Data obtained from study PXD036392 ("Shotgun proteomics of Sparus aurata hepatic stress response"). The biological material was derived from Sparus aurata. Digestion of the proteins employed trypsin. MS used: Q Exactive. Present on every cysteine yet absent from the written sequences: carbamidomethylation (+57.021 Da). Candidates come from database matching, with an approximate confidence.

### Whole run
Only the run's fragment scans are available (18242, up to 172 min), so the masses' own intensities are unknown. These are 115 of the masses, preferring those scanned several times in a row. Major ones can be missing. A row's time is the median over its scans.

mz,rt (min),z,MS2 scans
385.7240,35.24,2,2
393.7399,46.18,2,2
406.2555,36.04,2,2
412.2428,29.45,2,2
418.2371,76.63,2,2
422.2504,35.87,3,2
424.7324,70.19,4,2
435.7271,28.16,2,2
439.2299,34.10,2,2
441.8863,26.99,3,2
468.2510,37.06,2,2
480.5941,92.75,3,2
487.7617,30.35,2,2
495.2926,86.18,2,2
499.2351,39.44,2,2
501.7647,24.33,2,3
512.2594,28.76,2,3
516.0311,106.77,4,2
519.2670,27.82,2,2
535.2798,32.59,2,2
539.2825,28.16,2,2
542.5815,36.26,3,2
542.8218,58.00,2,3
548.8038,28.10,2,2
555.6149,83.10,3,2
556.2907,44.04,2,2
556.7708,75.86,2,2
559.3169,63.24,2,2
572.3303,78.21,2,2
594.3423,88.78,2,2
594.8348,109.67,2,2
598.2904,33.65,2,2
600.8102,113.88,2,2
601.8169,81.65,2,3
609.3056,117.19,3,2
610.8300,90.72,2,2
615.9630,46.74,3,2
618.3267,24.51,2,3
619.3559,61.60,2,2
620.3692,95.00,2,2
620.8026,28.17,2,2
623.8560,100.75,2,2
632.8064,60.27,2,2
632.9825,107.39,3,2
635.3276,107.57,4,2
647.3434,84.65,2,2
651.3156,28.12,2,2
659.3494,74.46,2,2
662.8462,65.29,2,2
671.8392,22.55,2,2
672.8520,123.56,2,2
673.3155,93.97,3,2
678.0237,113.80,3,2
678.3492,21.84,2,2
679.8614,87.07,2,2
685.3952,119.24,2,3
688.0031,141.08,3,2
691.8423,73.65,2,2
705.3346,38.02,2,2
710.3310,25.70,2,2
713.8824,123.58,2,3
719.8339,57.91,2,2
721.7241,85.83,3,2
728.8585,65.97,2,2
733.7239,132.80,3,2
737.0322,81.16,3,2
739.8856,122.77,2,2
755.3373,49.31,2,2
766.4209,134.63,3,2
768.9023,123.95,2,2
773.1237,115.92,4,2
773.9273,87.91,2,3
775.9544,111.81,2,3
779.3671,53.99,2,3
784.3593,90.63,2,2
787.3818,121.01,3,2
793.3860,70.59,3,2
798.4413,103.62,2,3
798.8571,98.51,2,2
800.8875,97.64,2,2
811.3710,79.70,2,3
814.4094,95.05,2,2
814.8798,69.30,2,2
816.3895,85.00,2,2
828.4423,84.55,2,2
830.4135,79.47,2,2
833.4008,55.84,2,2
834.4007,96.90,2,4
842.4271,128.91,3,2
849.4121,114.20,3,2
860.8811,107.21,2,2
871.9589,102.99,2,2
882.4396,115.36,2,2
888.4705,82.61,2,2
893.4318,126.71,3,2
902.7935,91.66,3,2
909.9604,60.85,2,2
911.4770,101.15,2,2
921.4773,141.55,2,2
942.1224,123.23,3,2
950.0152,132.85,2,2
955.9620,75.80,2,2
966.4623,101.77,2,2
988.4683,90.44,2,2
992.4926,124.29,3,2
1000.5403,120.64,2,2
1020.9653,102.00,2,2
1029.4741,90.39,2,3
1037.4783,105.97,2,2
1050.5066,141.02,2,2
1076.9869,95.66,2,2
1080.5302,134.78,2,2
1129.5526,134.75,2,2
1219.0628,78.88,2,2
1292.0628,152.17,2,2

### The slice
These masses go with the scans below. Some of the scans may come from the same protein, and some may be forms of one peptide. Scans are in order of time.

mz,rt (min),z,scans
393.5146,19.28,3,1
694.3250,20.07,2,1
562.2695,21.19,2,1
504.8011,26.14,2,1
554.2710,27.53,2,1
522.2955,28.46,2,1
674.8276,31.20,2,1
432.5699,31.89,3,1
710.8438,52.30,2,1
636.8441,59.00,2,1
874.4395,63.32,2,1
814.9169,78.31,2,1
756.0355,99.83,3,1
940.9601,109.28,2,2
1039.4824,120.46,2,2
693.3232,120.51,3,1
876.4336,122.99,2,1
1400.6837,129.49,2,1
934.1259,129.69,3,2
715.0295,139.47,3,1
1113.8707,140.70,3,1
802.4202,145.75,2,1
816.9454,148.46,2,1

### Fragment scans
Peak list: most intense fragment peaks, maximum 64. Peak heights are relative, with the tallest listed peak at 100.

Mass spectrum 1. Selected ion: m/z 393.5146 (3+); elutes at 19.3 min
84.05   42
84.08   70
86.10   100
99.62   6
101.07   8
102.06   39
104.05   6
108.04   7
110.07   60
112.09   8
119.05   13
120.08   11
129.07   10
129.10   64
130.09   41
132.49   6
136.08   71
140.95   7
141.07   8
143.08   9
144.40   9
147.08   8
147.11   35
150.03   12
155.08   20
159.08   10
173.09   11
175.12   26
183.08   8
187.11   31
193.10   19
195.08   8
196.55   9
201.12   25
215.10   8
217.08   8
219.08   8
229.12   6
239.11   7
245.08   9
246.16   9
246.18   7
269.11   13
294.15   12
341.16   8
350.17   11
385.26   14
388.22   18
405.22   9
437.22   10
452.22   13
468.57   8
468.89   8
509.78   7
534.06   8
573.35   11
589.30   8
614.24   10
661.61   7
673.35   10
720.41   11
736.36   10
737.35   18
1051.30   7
Fragment assignments: 147.11: y1, 294.15: y2, 452.22: y4, 736.36: y8, 437.22: y9++, 614.24: b7, 129.10: y1-H2O, 130.09: y1-NH3, 388.22: y4-CH4SO, 405.22: y9-CH4SO++, 147.08: a2, 84.08: imm K-NH3, 86.10: imm L/I, 104.05: imm M, 110.07: imm H
Possible sequences:
* SSMHGGGLGTM[Oxidation]K: 0.99

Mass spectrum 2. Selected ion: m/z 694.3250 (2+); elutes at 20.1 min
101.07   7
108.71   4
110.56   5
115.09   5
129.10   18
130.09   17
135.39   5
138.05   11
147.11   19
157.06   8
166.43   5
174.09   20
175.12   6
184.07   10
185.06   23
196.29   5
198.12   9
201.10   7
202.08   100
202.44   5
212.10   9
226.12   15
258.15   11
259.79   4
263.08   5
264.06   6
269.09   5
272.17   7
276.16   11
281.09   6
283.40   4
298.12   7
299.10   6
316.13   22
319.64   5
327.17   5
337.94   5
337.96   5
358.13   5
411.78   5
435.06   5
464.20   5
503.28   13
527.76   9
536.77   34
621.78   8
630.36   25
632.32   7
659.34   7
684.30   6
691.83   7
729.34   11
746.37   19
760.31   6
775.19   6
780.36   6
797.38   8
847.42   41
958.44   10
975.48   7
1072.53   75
Fragment assignments: 147.11: y1, 276.16: y2, 503.28: y4, 632.32: y5, 746.37: y6, 847.42: y7, 975.48: y8, 1072.53: y9, 536.77: y9++, 202.08: b2, 316.13: b3, 129.10: y1-H2O, 130.09: y1-NH3, 258.15: y2-H2O, 729.34: y6-NH3, 958.44: y8-NH3, 527.76: y9-H2O++, 184.07: b2-H2O, 185.06: b2-NH3, 298.12: b3-H2O, 299.10: b3-NH3, 174.09: a2, 198.12: PQ-CO internal, 212.10: NP internal, 226.12: PQ internal, 327.17: PQT internal, 358.13: NEN internal, 101.07: imm Q
Possible sequences:
* NSNPQTNENLEK: 0.99

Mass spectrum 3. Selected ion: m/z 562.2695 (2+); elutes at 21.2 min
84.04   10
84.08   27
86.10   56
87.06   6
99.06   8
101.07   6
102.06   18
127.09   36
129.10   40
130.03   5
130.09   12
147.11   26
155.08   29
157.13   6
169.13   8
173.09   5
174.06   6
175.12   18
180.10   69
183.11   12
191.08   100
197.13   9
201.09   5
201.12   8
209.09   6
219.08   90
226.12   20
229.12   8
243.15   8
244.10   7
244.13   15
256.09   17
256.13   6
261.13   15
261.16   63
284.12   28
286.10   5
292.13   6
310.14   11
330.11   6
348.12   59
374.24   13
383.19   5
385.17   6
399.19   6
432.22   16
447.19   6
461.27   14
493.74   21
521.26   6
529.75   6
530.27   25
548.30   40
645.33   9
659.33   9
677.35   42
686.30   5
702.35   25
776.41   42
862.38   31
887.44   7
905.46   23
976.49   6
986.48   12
Fragment assignments: 147.11: y1, 261.16: y2, 374.24: y3, 461.27: y4, 548.30: y5, 677.35: y6, 776.41: y7, 905.46: y8, 976.49: y9, 219.08: b2, 348.12: b3, 447.19: b4, 129.10: y1-H2O, 130.09: y1-NH3, 243.15: y2-H2O, 244.13: y2-NH3, 659.33: y6-H2O, 887.44: y8-H2O, 155.08: b2-CH4SO, 284.12: b3-CH4SO, 330.11: b3-H2O, 383.19: b4-CH4SO, 686.30: b7-CH4SO, 191.08: a2, 530.27: precursor-CH4SO++, 173.09: AE-CO internal, 183.11: SI-H2O internal, 201.09: AE internal, 201.12: SI internal, 229.12: EV internal, 84.04: imm E-H2O, 84.08: imm K-NH3, 86.10: imm L/I, 87.06: imm N, 102.06: imm E
Possible sequences:
* M[Oxidation]AEVESSINK: 0.99
Probably mixed in: LM[Oxidation]CGGGVAADR, 2+, precursor 561.75. Ions: 175.12: y1, 261.13: b2, 432.22: y4, 645.33: y7, 702.35: y8, 862.38: y9

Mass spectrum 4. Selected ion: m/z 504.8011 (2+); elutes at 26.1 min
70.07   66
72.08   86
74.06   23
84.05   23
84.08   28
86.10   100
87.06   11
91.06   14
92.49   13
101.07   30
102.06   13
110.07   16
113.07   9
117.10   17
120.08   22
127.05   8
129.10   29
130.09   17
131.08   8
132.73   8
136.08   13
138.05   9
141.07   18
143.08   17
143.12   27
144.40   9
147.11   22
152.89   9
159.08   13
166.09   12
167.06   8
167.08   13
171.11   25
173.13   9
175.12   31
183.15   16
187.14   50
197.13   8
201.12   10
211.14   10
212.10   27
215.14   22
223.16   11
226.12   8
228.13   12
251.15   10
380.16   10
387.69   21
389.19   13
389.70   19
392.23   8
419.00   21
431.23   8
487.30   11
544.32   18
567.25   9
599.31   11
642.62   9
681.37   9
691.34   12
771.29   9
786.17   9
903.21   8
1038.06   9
Fragment assignments: 175.12: y1, 431.23: y3, 544.32: y4, 681.37: y5, 215.14: b2, 197.13: b2-H2O, 74.06: a1, 187.14: a2, 84.05: imm Q-NH3, 86.10: imm L/I, 101.07: imm Q, 110.07: imm H
Possible sequences:
* TILHIQQR: 0.98

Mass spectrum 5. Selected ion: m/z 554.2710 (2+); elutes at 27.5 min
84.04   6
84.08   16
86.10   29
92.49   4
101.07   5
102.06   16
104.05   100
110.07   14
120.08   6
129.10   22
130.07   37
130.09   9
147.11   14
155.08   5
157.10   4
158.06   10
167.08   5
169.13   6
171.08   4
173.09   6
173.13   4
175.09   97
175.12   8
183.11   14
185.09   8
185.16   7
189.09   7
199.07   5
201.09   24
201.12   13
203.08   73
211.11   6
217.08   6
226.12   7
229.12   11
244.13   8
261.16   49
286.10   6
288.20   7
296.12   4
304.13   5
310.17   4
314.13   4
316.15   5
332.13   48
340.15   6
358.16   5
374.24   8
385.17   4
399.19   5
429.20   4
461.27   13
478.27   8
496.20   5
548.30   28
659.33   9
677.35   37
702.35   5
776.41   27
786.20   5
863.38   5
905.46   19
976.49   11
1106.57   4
Against scan 3, the neutral mass is about 16.00 Da lighter. Recurring here: that scan's y2, y3, y4, y5, y6, y7, y8 and y9. Moved by the same mass: that scan's b2 to 203.08, b3 to 332.13.
Fragment assignments: 147.11: y1, 261.16: y2, 374.24: y3, 461.27: y4, 548.30: y5, 677.35: y6, 776.41: y7, 905.46: y8, 976.49: y9, 203.08: b2, 332.13: b3, 129.10: y1-H2O, 130.09: y1-NH3, 244.13: y2-NH3, 659.33: y6-H2O, 175.09: a2, 304.13: a3, 173.09: AE-CO internal, 173.13: SI-CO internal, 183.11: SI-H2O internal, 189.09: ES-CO internal, 199.07: ES-H2O internal, 201.09: AE internal, 201.12: SI internal, 211.11: EV-H2O internal, 217.08: ES internal, 229.12: EV internal, 316.15: VES internal, 340.15: EVE-H2O internal, 358.16: EVE internal, 429.20: AEVE internal, 84.04: imm E-H2O, 84.08: imm K-NH3, 86.10: imm L/I, 102.06: imm E, 104.05: imm M
Possible sequences:
* MAEVESSINK: 0.99

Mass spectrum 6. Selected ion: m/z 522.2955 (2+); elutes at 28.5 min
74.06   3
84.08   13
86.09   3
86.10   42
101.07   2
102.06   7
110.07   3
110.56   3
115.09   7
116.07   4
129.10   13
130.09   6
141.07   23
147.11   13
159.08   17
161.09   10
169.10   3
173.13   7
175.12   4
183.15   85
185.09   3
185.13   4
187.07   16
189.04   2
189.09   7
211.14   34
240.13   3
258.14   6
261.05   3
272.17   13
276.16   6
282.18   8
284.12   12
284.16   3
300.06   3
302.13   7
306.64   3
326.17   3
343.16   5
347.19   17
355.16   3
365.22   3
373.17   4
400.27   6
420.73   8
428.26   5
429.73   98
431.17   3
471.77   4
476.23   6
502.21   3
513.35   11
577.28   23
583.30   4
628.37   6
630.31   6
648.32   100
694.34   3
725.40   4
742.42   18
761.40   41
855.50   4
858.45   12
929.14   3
Fragment assignments: 175.12: y1, 272.17: y2, 400.27: y3, 513.35: y4, 628.37: y5, 742.42: y6, 855.50: y7, 428.26: y7++, 471.77: y8++, 189.09: b2, 725.40: y6-NH3, 284.16: b3-H2O, 74.06: a1, 161.09: a2, 84.08: imm K-NH3, 86.10: imm L/I
Possible sequences:
* TSINDLKPR: 0.99
Probably mixed in: ADPLATEAEK, 2+, precursor 522.76. Ions: 147.11: y1, 187.07: b2, 276.16: y2, 284.12: b3, 347.19: y3, 476.23: y4, 577.28: y5, 648.32: y6, 761.40: y7, 858.45: y8

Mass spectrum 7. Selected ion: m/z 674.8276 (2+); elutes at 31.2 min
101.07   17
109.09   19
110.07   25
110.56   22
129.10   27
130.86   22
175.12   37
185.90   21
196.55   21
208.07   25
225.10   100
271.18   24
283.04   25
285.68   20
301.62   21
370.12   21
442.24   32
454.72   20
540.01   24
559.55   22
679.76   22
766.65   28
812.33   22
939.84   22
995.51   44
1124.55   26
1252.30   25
Fragment assignments: 175.12: y1, 995.51: y9, 1124.55: y10, 225.10: b2, 110.07: imm H
Possible sequences:
* SHEGETAYISVR: 0.90

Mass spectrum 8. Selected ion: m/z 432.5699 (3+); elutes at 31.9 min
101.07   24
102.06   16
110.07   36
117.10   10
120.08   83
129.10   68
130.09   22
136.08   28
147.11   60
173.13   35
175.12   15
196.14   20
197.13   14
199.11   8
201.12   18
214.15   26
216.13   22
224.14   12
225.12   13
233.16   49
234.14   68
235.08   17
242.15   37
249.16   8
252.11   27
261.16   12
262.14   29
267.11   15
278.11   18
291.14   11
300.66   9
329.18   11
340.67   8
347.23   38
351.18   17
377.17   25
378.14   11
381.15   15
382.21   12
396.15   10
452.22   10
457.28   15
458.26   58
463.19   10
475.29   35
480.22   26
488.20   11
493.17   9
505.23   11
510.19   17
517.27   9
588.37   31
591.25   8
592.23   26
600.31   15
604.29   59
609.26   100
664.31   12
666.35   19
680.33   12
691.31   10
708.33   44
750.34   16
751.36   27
Fragment assignments: 147.11: y1, 234.14: y2, 347.23: y3, 475.29: y4, 588.37: y5, 351.18: b3, 480.22: b4, 609.26: b5, 708.33: b6, 129.10: y1-H2O, 130.09: y1-NH3, 216.13: y2-H2O, 457.28: y4-H2O, 458.26: y4-NH3, 463.19: b4-NH3, 591.25: b5-H2O, 592.23: b5-NH3, 691.31: b6-NH3, 452.22: a4, 680.33: a6, 329.18: QIS internal, 378.14: HEE-H2O internal, 381.15: NHE internal, 396.15: HEE internal, 510.19: NHEE internal, 101.07: imm Q, 102.06: imm E, 110.07: imm H
Possible sequences:
* VNHEEVLQISK: 0.99

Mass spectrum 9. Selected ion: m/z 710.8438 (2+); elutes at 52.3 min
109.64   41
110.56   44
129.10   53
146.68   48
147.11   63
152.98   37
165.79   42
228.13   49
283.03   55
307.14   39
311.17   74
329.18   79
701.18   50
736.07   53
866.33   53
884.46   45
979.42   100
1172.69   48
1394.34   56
Fragment assignments: 147.11: y1, 866.33: y8, 979.42: y9, 228.13: b2, 329.18: b3, 129.10: y1-H2O, 311.17: b3-H2O
Possible sequences:
* LNTILEDSGDDTK: 0.90

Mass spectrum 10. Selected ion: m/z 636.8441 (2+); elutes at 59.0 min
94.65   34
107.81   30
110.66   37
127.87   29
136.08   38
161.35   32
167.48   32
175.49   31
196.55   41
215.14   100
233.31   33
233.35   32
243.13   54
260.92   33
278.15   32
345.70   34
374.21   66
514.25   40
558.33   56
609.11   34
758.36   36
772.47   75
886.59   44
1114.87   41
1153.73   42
Fragment assignments: 374.21: y3, 558.33: y5, 772.47: y7, 243.13: b2, 215.14: a2
Possible sequences:
* LEEETLAIAQR: 0.90

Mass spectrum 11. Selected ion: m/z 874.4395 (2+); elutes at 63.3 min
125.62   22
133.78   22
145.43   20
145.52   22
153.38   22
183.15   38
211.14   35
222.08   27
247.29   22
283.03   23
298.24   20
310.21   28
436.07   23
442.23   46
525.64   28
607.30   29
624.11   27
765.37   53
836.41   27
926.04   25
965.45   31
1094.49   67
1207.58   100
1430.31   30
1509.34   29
Fragment assignments: 607.30: y6, 765.37: y8, 836.41: y9, 965.45: y10, 1094.49: y11, 1207.58: y12, 442.23: b5, 183.15: PL-CO internal, 211.14: PL internal, 310.21: PLV internal
Possible sequences:
* GSSPLVLEEASASQASSK: 0.90

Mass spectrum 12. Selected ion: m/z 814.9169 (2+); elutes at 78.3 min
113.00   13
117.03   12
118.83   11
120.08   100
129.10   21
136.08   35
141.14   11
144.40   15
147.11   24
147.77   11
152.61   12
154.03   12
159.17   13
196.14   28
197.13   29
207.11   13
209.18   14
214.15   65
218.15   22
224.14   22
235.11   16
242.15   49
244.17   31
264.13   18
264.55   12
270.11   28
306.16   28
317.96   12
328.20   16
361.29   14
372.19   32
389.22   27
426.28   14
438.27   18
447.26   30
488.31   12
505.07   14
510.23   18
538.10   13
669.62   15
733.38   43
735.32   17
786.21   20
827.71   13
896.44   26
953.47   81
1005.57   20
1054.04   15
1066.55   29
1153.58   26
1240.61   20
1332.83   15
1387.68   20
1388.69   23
Fragment assignments: 147.11: y1, 218.15: y2, 447.26: y4, 953.47: y9, 1066.55: y10, 1153.58: y11, 1240.61: y12, 1387.68: y13, 242.15: b2, 389.22: b3, 733.38: b7, 896.44: b8, 129.10: y1-H2O, 328.20: y3-H2O, 224.14: b2-H2O, 372.19: b3-NH3, 214.15: a2, 207.11: FS-CO internal, 235.11: FS internal, 120.08: imm F, 136.08: imm Y, 1388.69: y13 isotope
Possible sequences:
* QLFSSLGYSAQTQAK: 0.99

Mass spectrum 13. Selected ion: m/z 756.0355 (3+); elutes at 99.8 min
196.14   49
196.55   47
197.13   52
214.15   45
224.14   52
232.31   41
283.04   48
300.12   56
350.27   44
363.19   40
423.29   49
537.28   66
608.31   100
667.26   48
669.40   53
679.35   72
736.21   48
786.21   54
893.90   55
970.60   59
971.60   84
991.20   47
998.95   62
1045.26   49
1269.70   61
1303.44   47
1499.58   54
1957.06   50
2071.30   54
Fragment assignments: 537.28: y5, 608.31: y6, 679.35: y7, 998.95: y19++
Possible sequences:
* GIVDTEDRDTLATAEAASAGFR: 0.60

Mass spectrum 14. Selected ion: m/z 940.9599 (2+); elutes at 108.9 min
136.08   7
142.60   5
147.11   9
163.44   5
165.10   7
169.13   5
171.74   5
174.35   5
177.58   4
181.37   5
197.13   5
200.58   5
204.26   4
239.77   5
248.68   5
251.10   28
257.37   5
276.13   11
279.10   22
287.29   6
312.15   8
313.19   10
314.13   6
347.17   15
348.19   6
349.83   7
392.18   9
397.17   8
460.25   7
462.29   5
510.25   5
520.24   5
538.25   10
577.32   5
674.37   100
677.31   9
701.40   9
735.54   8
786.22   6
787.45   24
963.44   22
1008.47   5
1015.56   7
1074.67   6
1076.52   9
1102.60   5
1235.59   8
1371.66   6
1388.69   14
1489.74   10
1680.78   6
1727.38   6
Fragment assignments: 147.11: y1, 577.32: y5, 674.37: y6, 787.45: y7, 1015.56: y9, 1102.60: y10, 1388.69: y13, 1489.74: y14, 279.10: b2, 392.18: b3, 1371.66: y13-NH3, 251.10: a2, 314.13: PTD internal, 136.08: imm Y
Possible sequences:
* DYLTGDNSDIIPTDTIK: 0.98

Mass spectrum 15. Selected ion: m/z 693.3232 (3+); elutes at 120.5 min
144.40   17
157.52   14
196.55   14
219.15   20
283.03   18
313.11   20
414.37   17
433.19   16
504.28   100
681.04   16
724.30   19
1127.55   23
Fragment assignments: 504.28: y4, 1127.55: y9, 724.30: b6, 313.11: b3-H2O
Possible sequences:
* DSQMYVVQPDTFYPPYK: 0.60

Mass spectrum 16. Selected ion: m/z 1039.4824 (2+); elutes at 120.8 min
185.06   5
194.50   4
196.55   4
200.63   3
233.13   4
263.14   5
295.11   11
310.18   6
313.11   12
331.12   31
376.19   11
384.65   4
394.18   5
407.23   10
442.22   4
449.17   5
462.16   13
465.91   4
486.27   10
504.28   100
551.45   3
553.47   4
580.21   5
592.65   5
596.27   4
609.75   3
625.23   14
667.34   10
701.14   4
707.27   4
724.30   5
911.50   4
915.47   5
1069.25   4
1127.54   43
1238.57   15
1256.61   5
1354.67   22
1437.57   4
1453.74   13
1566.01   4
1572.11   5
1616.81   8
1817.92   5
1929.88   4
Fragment assignments: 310.18: y2, 407.23: y3, 504.28: y4, 667.34: y5, 915.47: y7, 1127.54: y9, 1354.67: y11, 1453.74: y12, 1616.81: y13, 331.12: b3, 462.16: b4, 625.23: b5, 724.30: b6, 486.27: y4-H2O, 1238.57: y10-NH3, 185.06: b2-H2O, 313.11: b3-H2O, 707.27: b6-NH3, 263.14: YV internal, 295.11: MY internal, 394.18: MYV internal
Possible sequences:
* DSQMYVVQPDTFYPPYK: 0.99

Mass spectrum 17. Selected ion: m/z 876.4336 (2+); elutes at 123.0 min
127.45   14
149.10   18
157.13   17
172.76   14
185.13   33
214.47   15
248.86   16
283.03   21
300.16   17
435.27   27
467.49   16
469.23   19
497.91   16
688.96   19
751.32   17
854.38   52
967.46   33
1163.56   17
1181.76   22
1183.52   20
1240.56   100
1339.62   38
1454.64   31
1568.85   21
Fragment assignments: 435.27: y3, 854.38: y7, 967.46: y8, 1183.52: y10, 1240.56: y11, 1339.62: y12, 1454.64: y13, 185.13: b2, 157.13: a2, 300.16: ALD internal
Possible sequences:
* LALDVGSELGCSDFIR: 0.99

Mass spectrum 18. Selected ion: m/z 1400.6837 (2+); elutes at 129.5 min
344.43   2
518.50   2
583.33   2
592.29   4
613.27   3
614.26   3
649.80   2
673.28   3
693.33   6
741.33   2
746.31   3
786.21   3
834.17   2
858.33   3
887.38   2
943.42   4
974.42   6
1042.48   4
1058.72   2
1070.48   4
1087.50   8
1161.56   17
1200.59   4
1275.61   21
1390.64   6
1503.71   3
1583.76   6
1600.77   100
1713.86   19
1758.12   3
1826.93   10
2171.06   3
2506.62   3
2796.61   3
Fragment assignments: 592.29: y5, 693.33: y6, 1161.56: y11, 1275.61: y12, 1390.64: y13, 1503.71: y14, 1600.77: y15, 1713.86: y16, 1826.93: y17, 746.31: b7, 974.42: b9, 1087.50: b10, 1200.59: b11, 1583.76: y15-NH3, 613.27: b6-H2O, 614.26: b6-NH3, 858.33: b8-NH3, 1070.48: b10-NH3
Possible sequences:
* MGLSNQDEVLLPLDNPSGNITGTVCR: 0.90

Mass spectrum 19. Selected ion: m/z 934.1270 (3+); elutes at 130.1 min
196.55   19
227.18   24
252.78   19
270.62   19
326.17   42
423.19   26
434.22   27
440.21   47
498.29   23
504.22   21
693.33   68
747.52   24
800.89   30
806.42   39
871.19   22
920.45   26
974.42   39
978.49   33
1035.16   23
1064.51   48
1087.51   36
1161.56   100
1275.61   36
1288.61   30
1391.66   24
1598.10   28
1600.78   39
The same neutral mass as scan 18, at another charge. Shared peaks include that scan's b9, b10, y6, y11, y12 and y15.
Fragment assignments: 434.22: y3, 693.33: y6, 806.42: y7, 920.45: y8, 1064.51: y10, 1161.56: y11, 1275.61: y12, 1600.78: y15, 800.89: y15++, 974.42: b9, 1087.51: b10, 227.18: LL internal, 326.17: PLD internal, 440.21: PLDN internal
Possible sequences:
* MGLSNQDEVLLPLDNPSGNITGTVCR: 0.90

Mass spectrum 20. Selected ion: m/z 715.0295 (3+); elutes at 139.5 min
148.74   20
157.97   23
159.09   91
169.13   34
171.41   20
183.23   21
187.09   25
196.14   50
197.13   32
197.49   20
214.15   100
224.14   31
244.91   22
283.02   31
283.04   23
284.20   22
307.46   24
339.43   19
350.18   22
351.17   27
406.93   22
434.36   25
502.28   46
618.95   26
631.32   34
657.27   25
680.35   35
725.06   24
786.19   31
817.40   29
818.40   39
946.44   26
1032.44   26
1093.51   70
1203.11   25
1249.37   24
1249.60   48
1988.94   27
Fragment assignments: 502.28: y4, 631.32: y5, 817.40: y6, 946.44: y7, 1093.51: y8, 1249.60: y10, 224.14: b2-H2O, 680.35: b6-H2O, 214.15: a2, 169.13: PV-CO internal, 197.13: PV internal, 159.09: imm W
Possible sequences:
* QIVWNGPVGVFEWEHFAK: 0.90

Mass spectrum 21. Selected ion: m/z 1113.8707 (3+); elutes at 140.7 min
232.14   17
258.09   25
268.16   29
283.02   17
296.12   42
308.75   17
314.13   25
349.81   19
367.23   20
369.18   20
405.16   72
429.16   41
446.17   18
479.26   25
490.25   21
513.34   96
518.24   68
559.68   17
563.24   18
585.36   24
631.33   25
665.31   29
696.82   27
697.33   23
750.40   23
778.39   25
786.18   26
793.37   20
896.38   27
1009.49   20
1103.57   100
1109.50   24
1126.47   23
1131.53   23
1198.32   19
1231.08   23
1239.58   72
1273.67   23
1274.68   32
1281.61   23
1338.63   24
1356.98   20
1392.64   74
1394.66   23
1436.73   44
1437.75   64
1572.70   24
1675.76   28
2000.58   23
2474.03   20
Fragment assignments: 513.34: y5, 1103.57: y10, 1273.67: y12, 1436.73: y13, 1231.08: y22++, 1281.61: y23++, 1394.66: y25++, 405.16: b3, 665.31: b5, 778.39: b6, 1392.64: b12-H2O, 750.40: a6, 268.16: GLP internal, 367.23: PGLV internal, 518.24: PCFL internal, 631.33: PCFLL internal, 1274.68: y12 isotope, 1437.75: y13 isotope
Possible sequences:
* FPCFLLTEGEESNEHIYGLPSNEYPGLVK: 0.90

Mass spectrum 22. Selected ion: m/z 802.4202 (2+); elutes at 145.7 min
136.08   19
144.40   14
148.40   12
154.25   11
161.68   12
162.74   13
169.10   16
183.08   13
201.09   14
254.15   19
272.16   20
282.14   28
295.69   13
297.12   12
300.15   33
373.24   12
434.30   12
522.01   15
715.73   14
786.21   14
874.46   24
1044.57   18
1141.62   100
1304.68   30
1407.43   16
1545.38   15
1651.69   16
Fragment assignments: 874.46: y8, 1044.57: y10, 1141.62: y11, 1304.68: y12, 201.09: b2, 300.15: b3, 183.08: b2-H2O, 282.14: b3-H2O, 272.16: a3, 169.10: PA internal, 136.08: imm Y
Possible sequences:
* [Acetyl]-ASVYPAVSELVAEAR: 0.90

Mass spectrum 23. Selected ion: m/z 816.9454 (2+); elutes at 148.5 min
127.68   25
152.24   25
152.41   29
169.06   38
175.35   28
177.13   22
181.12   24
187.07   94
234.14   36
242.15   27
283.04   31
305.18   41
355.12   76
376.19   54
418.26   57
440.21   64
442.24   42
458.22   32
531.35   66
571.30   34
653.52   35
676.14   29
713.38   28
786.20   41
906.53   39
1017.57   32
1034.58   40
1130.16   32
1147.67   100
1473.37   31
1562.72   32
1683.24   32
Fragment assignments: 234.14: y2, 305.18: y3, 418.26: y4, 531.35: y5, 906.53: y8, 1034.58: y9, 1147.67: y10, 187.07: b2, 1017.57: y9-NH3, 169.06: b2-H2O, 355.12: b4-H2O, 242.15: LQ internal, 376.19: DFI internal
Possible sequences:
* EGEGILQDFILLASK: 0.99

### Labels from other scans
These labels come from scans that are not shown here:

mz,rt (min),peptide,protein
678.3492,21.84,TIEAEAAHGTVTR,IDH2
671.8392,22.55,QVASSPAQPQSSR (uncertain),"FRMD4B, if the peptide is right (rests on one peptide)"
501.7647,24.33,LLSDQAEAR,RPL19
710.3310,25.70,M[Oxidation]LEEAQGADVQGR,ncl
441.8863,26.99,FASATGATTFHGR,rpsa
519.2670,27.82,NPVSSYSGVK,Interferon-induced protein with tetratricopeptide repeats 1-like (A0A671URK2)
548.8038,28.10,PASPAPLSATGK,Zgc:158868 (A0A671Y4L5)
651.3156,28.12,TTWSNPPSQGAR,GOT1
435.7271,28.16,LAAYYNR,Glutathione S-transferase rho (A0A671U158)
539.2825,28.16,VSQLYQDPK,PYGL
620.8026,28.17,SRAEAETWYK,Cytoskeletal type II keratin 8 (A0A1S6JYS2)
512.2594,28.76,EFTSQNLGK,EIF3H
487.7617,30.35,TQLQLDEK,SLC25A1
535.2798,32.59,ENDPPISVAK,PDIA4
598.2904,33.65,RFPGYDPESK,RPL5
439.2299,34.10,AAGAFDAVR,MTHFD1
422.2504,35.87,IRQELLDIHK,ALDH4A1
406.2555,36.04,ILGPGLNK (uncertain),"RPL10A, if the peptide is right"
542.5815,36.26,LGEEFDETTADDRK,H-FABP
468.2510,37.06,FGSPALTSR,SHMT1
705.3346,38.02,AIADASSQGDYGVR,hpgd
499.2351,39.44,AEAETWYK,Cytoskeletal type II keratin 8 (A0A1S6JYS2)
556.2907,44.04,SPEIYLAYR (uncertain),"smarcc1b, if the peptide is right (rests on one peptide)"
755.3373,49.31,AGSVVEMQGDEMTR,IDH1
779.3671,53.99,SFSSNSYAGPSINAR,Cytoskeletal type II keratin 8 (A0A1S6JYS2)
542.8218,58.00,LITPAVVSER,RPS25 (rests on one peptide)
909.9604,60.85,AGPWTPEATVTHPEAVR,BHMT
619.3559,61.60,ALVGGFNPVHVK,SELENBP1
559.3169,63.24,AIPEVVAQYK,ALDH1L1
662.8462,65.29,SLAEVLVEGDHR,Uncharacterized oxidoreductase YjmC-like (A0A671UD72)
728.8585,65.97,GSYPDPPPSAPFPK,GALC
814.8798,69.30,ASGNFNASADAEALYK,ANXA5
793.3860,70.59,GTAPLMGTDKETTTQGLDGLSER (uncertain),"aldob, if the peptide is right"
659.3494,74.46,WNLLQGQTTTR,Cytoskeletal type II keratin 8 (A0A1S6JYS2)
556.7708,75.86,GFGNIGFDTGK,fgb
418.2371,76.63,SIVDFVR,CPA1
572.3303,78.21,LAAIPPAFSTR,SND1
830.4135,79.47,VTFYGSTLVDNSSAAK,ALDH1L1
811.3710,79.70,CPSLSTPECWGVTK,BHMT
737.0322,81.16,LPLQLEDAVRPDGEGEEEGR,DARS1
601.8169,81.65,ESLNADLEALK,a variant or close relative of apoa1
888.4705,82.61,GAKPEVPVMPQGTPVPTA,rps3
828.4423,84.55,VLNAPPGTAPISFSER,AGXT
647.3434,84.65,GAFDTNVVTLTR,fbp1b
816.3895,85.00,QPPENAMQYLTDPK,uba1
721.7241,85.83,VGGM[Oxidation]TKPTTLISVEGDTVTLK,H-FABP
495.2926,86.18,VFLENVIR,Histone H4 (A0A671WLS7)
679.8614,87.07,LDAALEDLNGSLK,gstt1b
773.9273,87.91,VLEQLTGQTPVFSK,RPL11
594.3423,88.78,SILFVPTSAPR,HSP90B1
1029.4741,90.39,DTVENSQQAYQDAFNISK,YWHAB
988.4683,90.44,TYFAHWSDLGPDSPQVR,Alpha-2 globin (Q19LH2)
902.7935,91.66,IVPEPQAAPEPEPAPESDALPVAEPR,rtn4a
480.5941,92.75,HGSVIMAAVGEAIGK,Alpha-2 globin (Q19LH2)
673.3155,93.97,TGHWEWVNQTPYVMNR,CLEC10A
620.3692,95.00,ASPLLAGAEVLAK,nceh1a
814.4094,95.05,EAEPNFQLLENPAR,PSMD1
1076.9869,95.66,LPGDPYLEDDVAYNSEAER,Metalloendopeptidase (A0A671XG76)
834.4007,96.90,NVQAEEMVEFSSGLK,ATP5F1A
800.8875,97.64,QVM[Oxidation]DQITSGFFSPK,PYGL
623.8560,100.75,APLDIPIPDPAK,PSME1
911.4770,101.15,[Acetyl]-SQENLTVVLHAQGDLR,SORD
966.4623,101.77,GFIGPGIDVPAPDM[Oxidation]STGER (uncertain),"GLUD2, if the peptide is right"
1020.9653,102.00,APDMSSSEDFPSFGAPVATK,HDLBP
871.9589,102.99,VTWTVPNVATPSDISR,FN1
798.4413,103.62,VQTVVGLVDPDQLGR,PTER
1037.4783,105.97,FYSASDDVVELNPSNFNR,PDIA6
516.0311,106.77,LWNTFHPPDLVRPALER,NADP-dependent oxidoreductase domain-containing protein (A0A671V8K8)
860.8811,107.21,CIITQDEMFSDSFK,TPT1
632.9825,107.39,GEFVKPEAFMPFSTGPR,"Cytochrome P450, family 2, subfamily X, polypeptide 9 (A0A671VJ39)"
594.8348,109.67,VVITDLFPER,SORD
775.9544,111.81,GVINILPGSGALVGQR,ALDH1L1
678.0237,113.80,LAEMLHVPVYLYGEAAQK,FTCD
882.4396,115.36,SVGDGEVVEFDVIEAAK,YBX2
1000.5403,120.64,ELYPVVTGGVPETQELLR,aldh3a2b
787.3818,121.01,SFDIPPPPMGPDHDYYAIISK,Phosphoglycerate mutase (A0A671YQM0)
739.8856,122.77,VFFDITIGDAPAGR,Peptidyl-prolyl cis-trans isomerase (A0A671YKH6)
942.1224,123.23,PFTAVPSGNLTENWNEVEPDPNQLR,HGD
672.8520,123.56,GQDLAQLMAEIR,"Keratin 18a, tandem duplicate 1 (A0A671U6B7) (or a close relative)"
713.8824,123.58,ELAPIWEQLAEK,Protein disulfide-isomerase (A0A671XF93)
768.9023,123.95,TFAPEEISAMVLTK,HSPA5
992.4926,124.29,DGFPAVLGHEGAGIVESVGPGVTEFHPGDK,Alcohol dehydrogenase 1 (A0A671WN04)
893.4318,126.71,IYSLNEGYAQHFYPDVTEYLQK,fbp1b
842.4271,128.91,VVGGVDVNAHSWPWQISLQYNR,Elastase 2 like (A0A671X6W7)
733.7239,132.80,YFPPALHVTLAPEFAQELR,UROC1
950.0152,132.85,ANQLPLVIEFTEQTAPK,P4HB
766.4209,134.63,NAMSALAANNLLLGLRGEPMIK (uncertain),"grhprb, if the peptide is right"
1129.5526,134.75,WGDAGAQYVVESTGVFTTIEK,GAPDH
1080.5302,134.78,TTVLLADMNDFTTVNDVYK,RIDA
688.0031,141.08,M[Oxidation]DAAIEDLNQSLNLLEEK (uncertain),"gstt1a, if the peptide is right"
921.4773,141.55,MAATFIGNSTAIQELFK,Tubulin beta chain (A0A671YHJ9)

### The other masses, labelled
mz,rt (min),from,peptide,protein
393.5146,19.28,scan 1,SSMHGGGLGTM[Oxidation]K,DSP
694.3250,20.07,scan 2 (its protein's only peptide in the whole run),NSNPQTNENLEK,CLIC1 (rests on one peptide)
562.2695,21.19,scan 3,M[Oxidation]AEVESSINK,SERPINA4
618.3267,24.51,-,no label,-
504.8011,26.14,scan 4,TILHIQQR,galk1
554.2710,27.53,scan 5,MAEVESSINK,SERPINA4
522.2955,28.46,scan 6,TSINDLKPR,fgb
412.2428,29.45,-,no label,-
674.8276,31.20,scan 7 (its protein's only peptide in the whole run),SHEGETAYISVR,srsf1b (rests on one peptide)
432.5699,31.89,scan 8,VNHEEVLQISK,pnp4b
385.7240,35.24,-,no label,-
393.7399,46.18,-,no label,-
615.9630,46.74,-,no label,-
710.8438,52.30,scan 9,LNTILEDSGDDTK,EPPK1
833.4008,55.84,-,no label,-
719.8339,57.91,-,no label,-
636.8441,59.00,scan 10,LEEETLAIAQR,ECHDC3
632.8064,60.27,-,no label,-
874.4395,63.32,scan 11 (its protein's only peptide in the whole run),GSSPLVLEEASASQASSK,ABCF3 (rests on one peptide)
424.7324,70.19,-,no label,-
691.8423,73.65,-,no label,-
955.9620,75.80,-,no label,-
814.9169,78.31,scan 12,QLFSSLGYSAQTQAK,SERPINA4
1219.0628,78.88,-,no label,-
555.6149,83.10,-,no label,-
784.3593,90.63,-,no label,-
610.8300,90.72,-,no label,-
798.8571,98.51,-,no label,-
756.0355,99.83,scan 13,GIVDTEDRDTLATAEAASAGFR (uncertain),"DSP, if the peptide is right"
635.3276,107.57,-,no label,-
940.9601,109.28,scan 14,DYLTGDNSDIIPTDTIK,uox
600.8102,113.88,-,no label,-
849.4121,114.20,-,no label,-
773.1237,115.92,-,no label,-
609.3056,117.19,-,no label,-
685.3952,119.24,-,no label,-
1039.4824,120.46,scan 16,DSQMYVVQPDTFYPPYK,fgb
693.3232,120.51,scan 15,DSQMYVVQPDTFYPPYK (uncertain),"fgb, if the peptide is right"
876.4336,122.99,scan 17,LALDVGSELGCSDFIR,pnp4b
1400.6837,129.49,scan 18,MGLSNQDEVLLPLDNPSGNITGTVCR,uox
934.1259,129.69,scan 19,MGLSNQDEVLLPLDNPSGNITGTVCR,uox
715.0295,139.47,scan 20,QIVWNGPVGVFEWEHFAK,PGK2
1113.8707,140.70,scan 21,FPCFLLTEGEESNEHIYGLPSNEYPGLVK,PIPOX
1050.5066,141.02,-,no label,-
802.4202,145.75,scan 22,[Acetyl]-ASVYPAVSELVAEAR,galk1
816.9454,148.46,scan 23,EGEGILQDFILLASK,ACOT11
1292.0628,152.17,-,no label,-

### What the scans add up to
- Scans 3, 5 and 12: 2 peptides of Serpin peptidase inhibitor, clade A (alpha-1 antiproteinase, antitrypsin), member 1 (SERPINA4, A0A671VHN9). These scans cover residues 123-137 and 306-315 of its 440 residues.
- Scans 4 and 22: 2 peptides of Galactokinase (galk1, A0A671VEI1). These scans cover residues 2-16 and 364-371 of its 393 residues.
- Scans 6 and 16: 2 peptides of Fibrinogen beta chain (fgb, A0A671UJ46). These scans cover residues 127-135 and 253-269 of its 493 residues. Scan 15 may belong here too.
- Scans 8 and 17: 2 peptides of Purine nucleoside phosphorylase (pnp4b, A0A671UJG9). These scans cover residues 174-189 and 256-266 of its 291 residues.
- Scans 14, 18 and 19: 2 peptides of Uricase (uox, A0A671YRD6). These scans cover residues 51-67 and 268-293 of its 299 residues.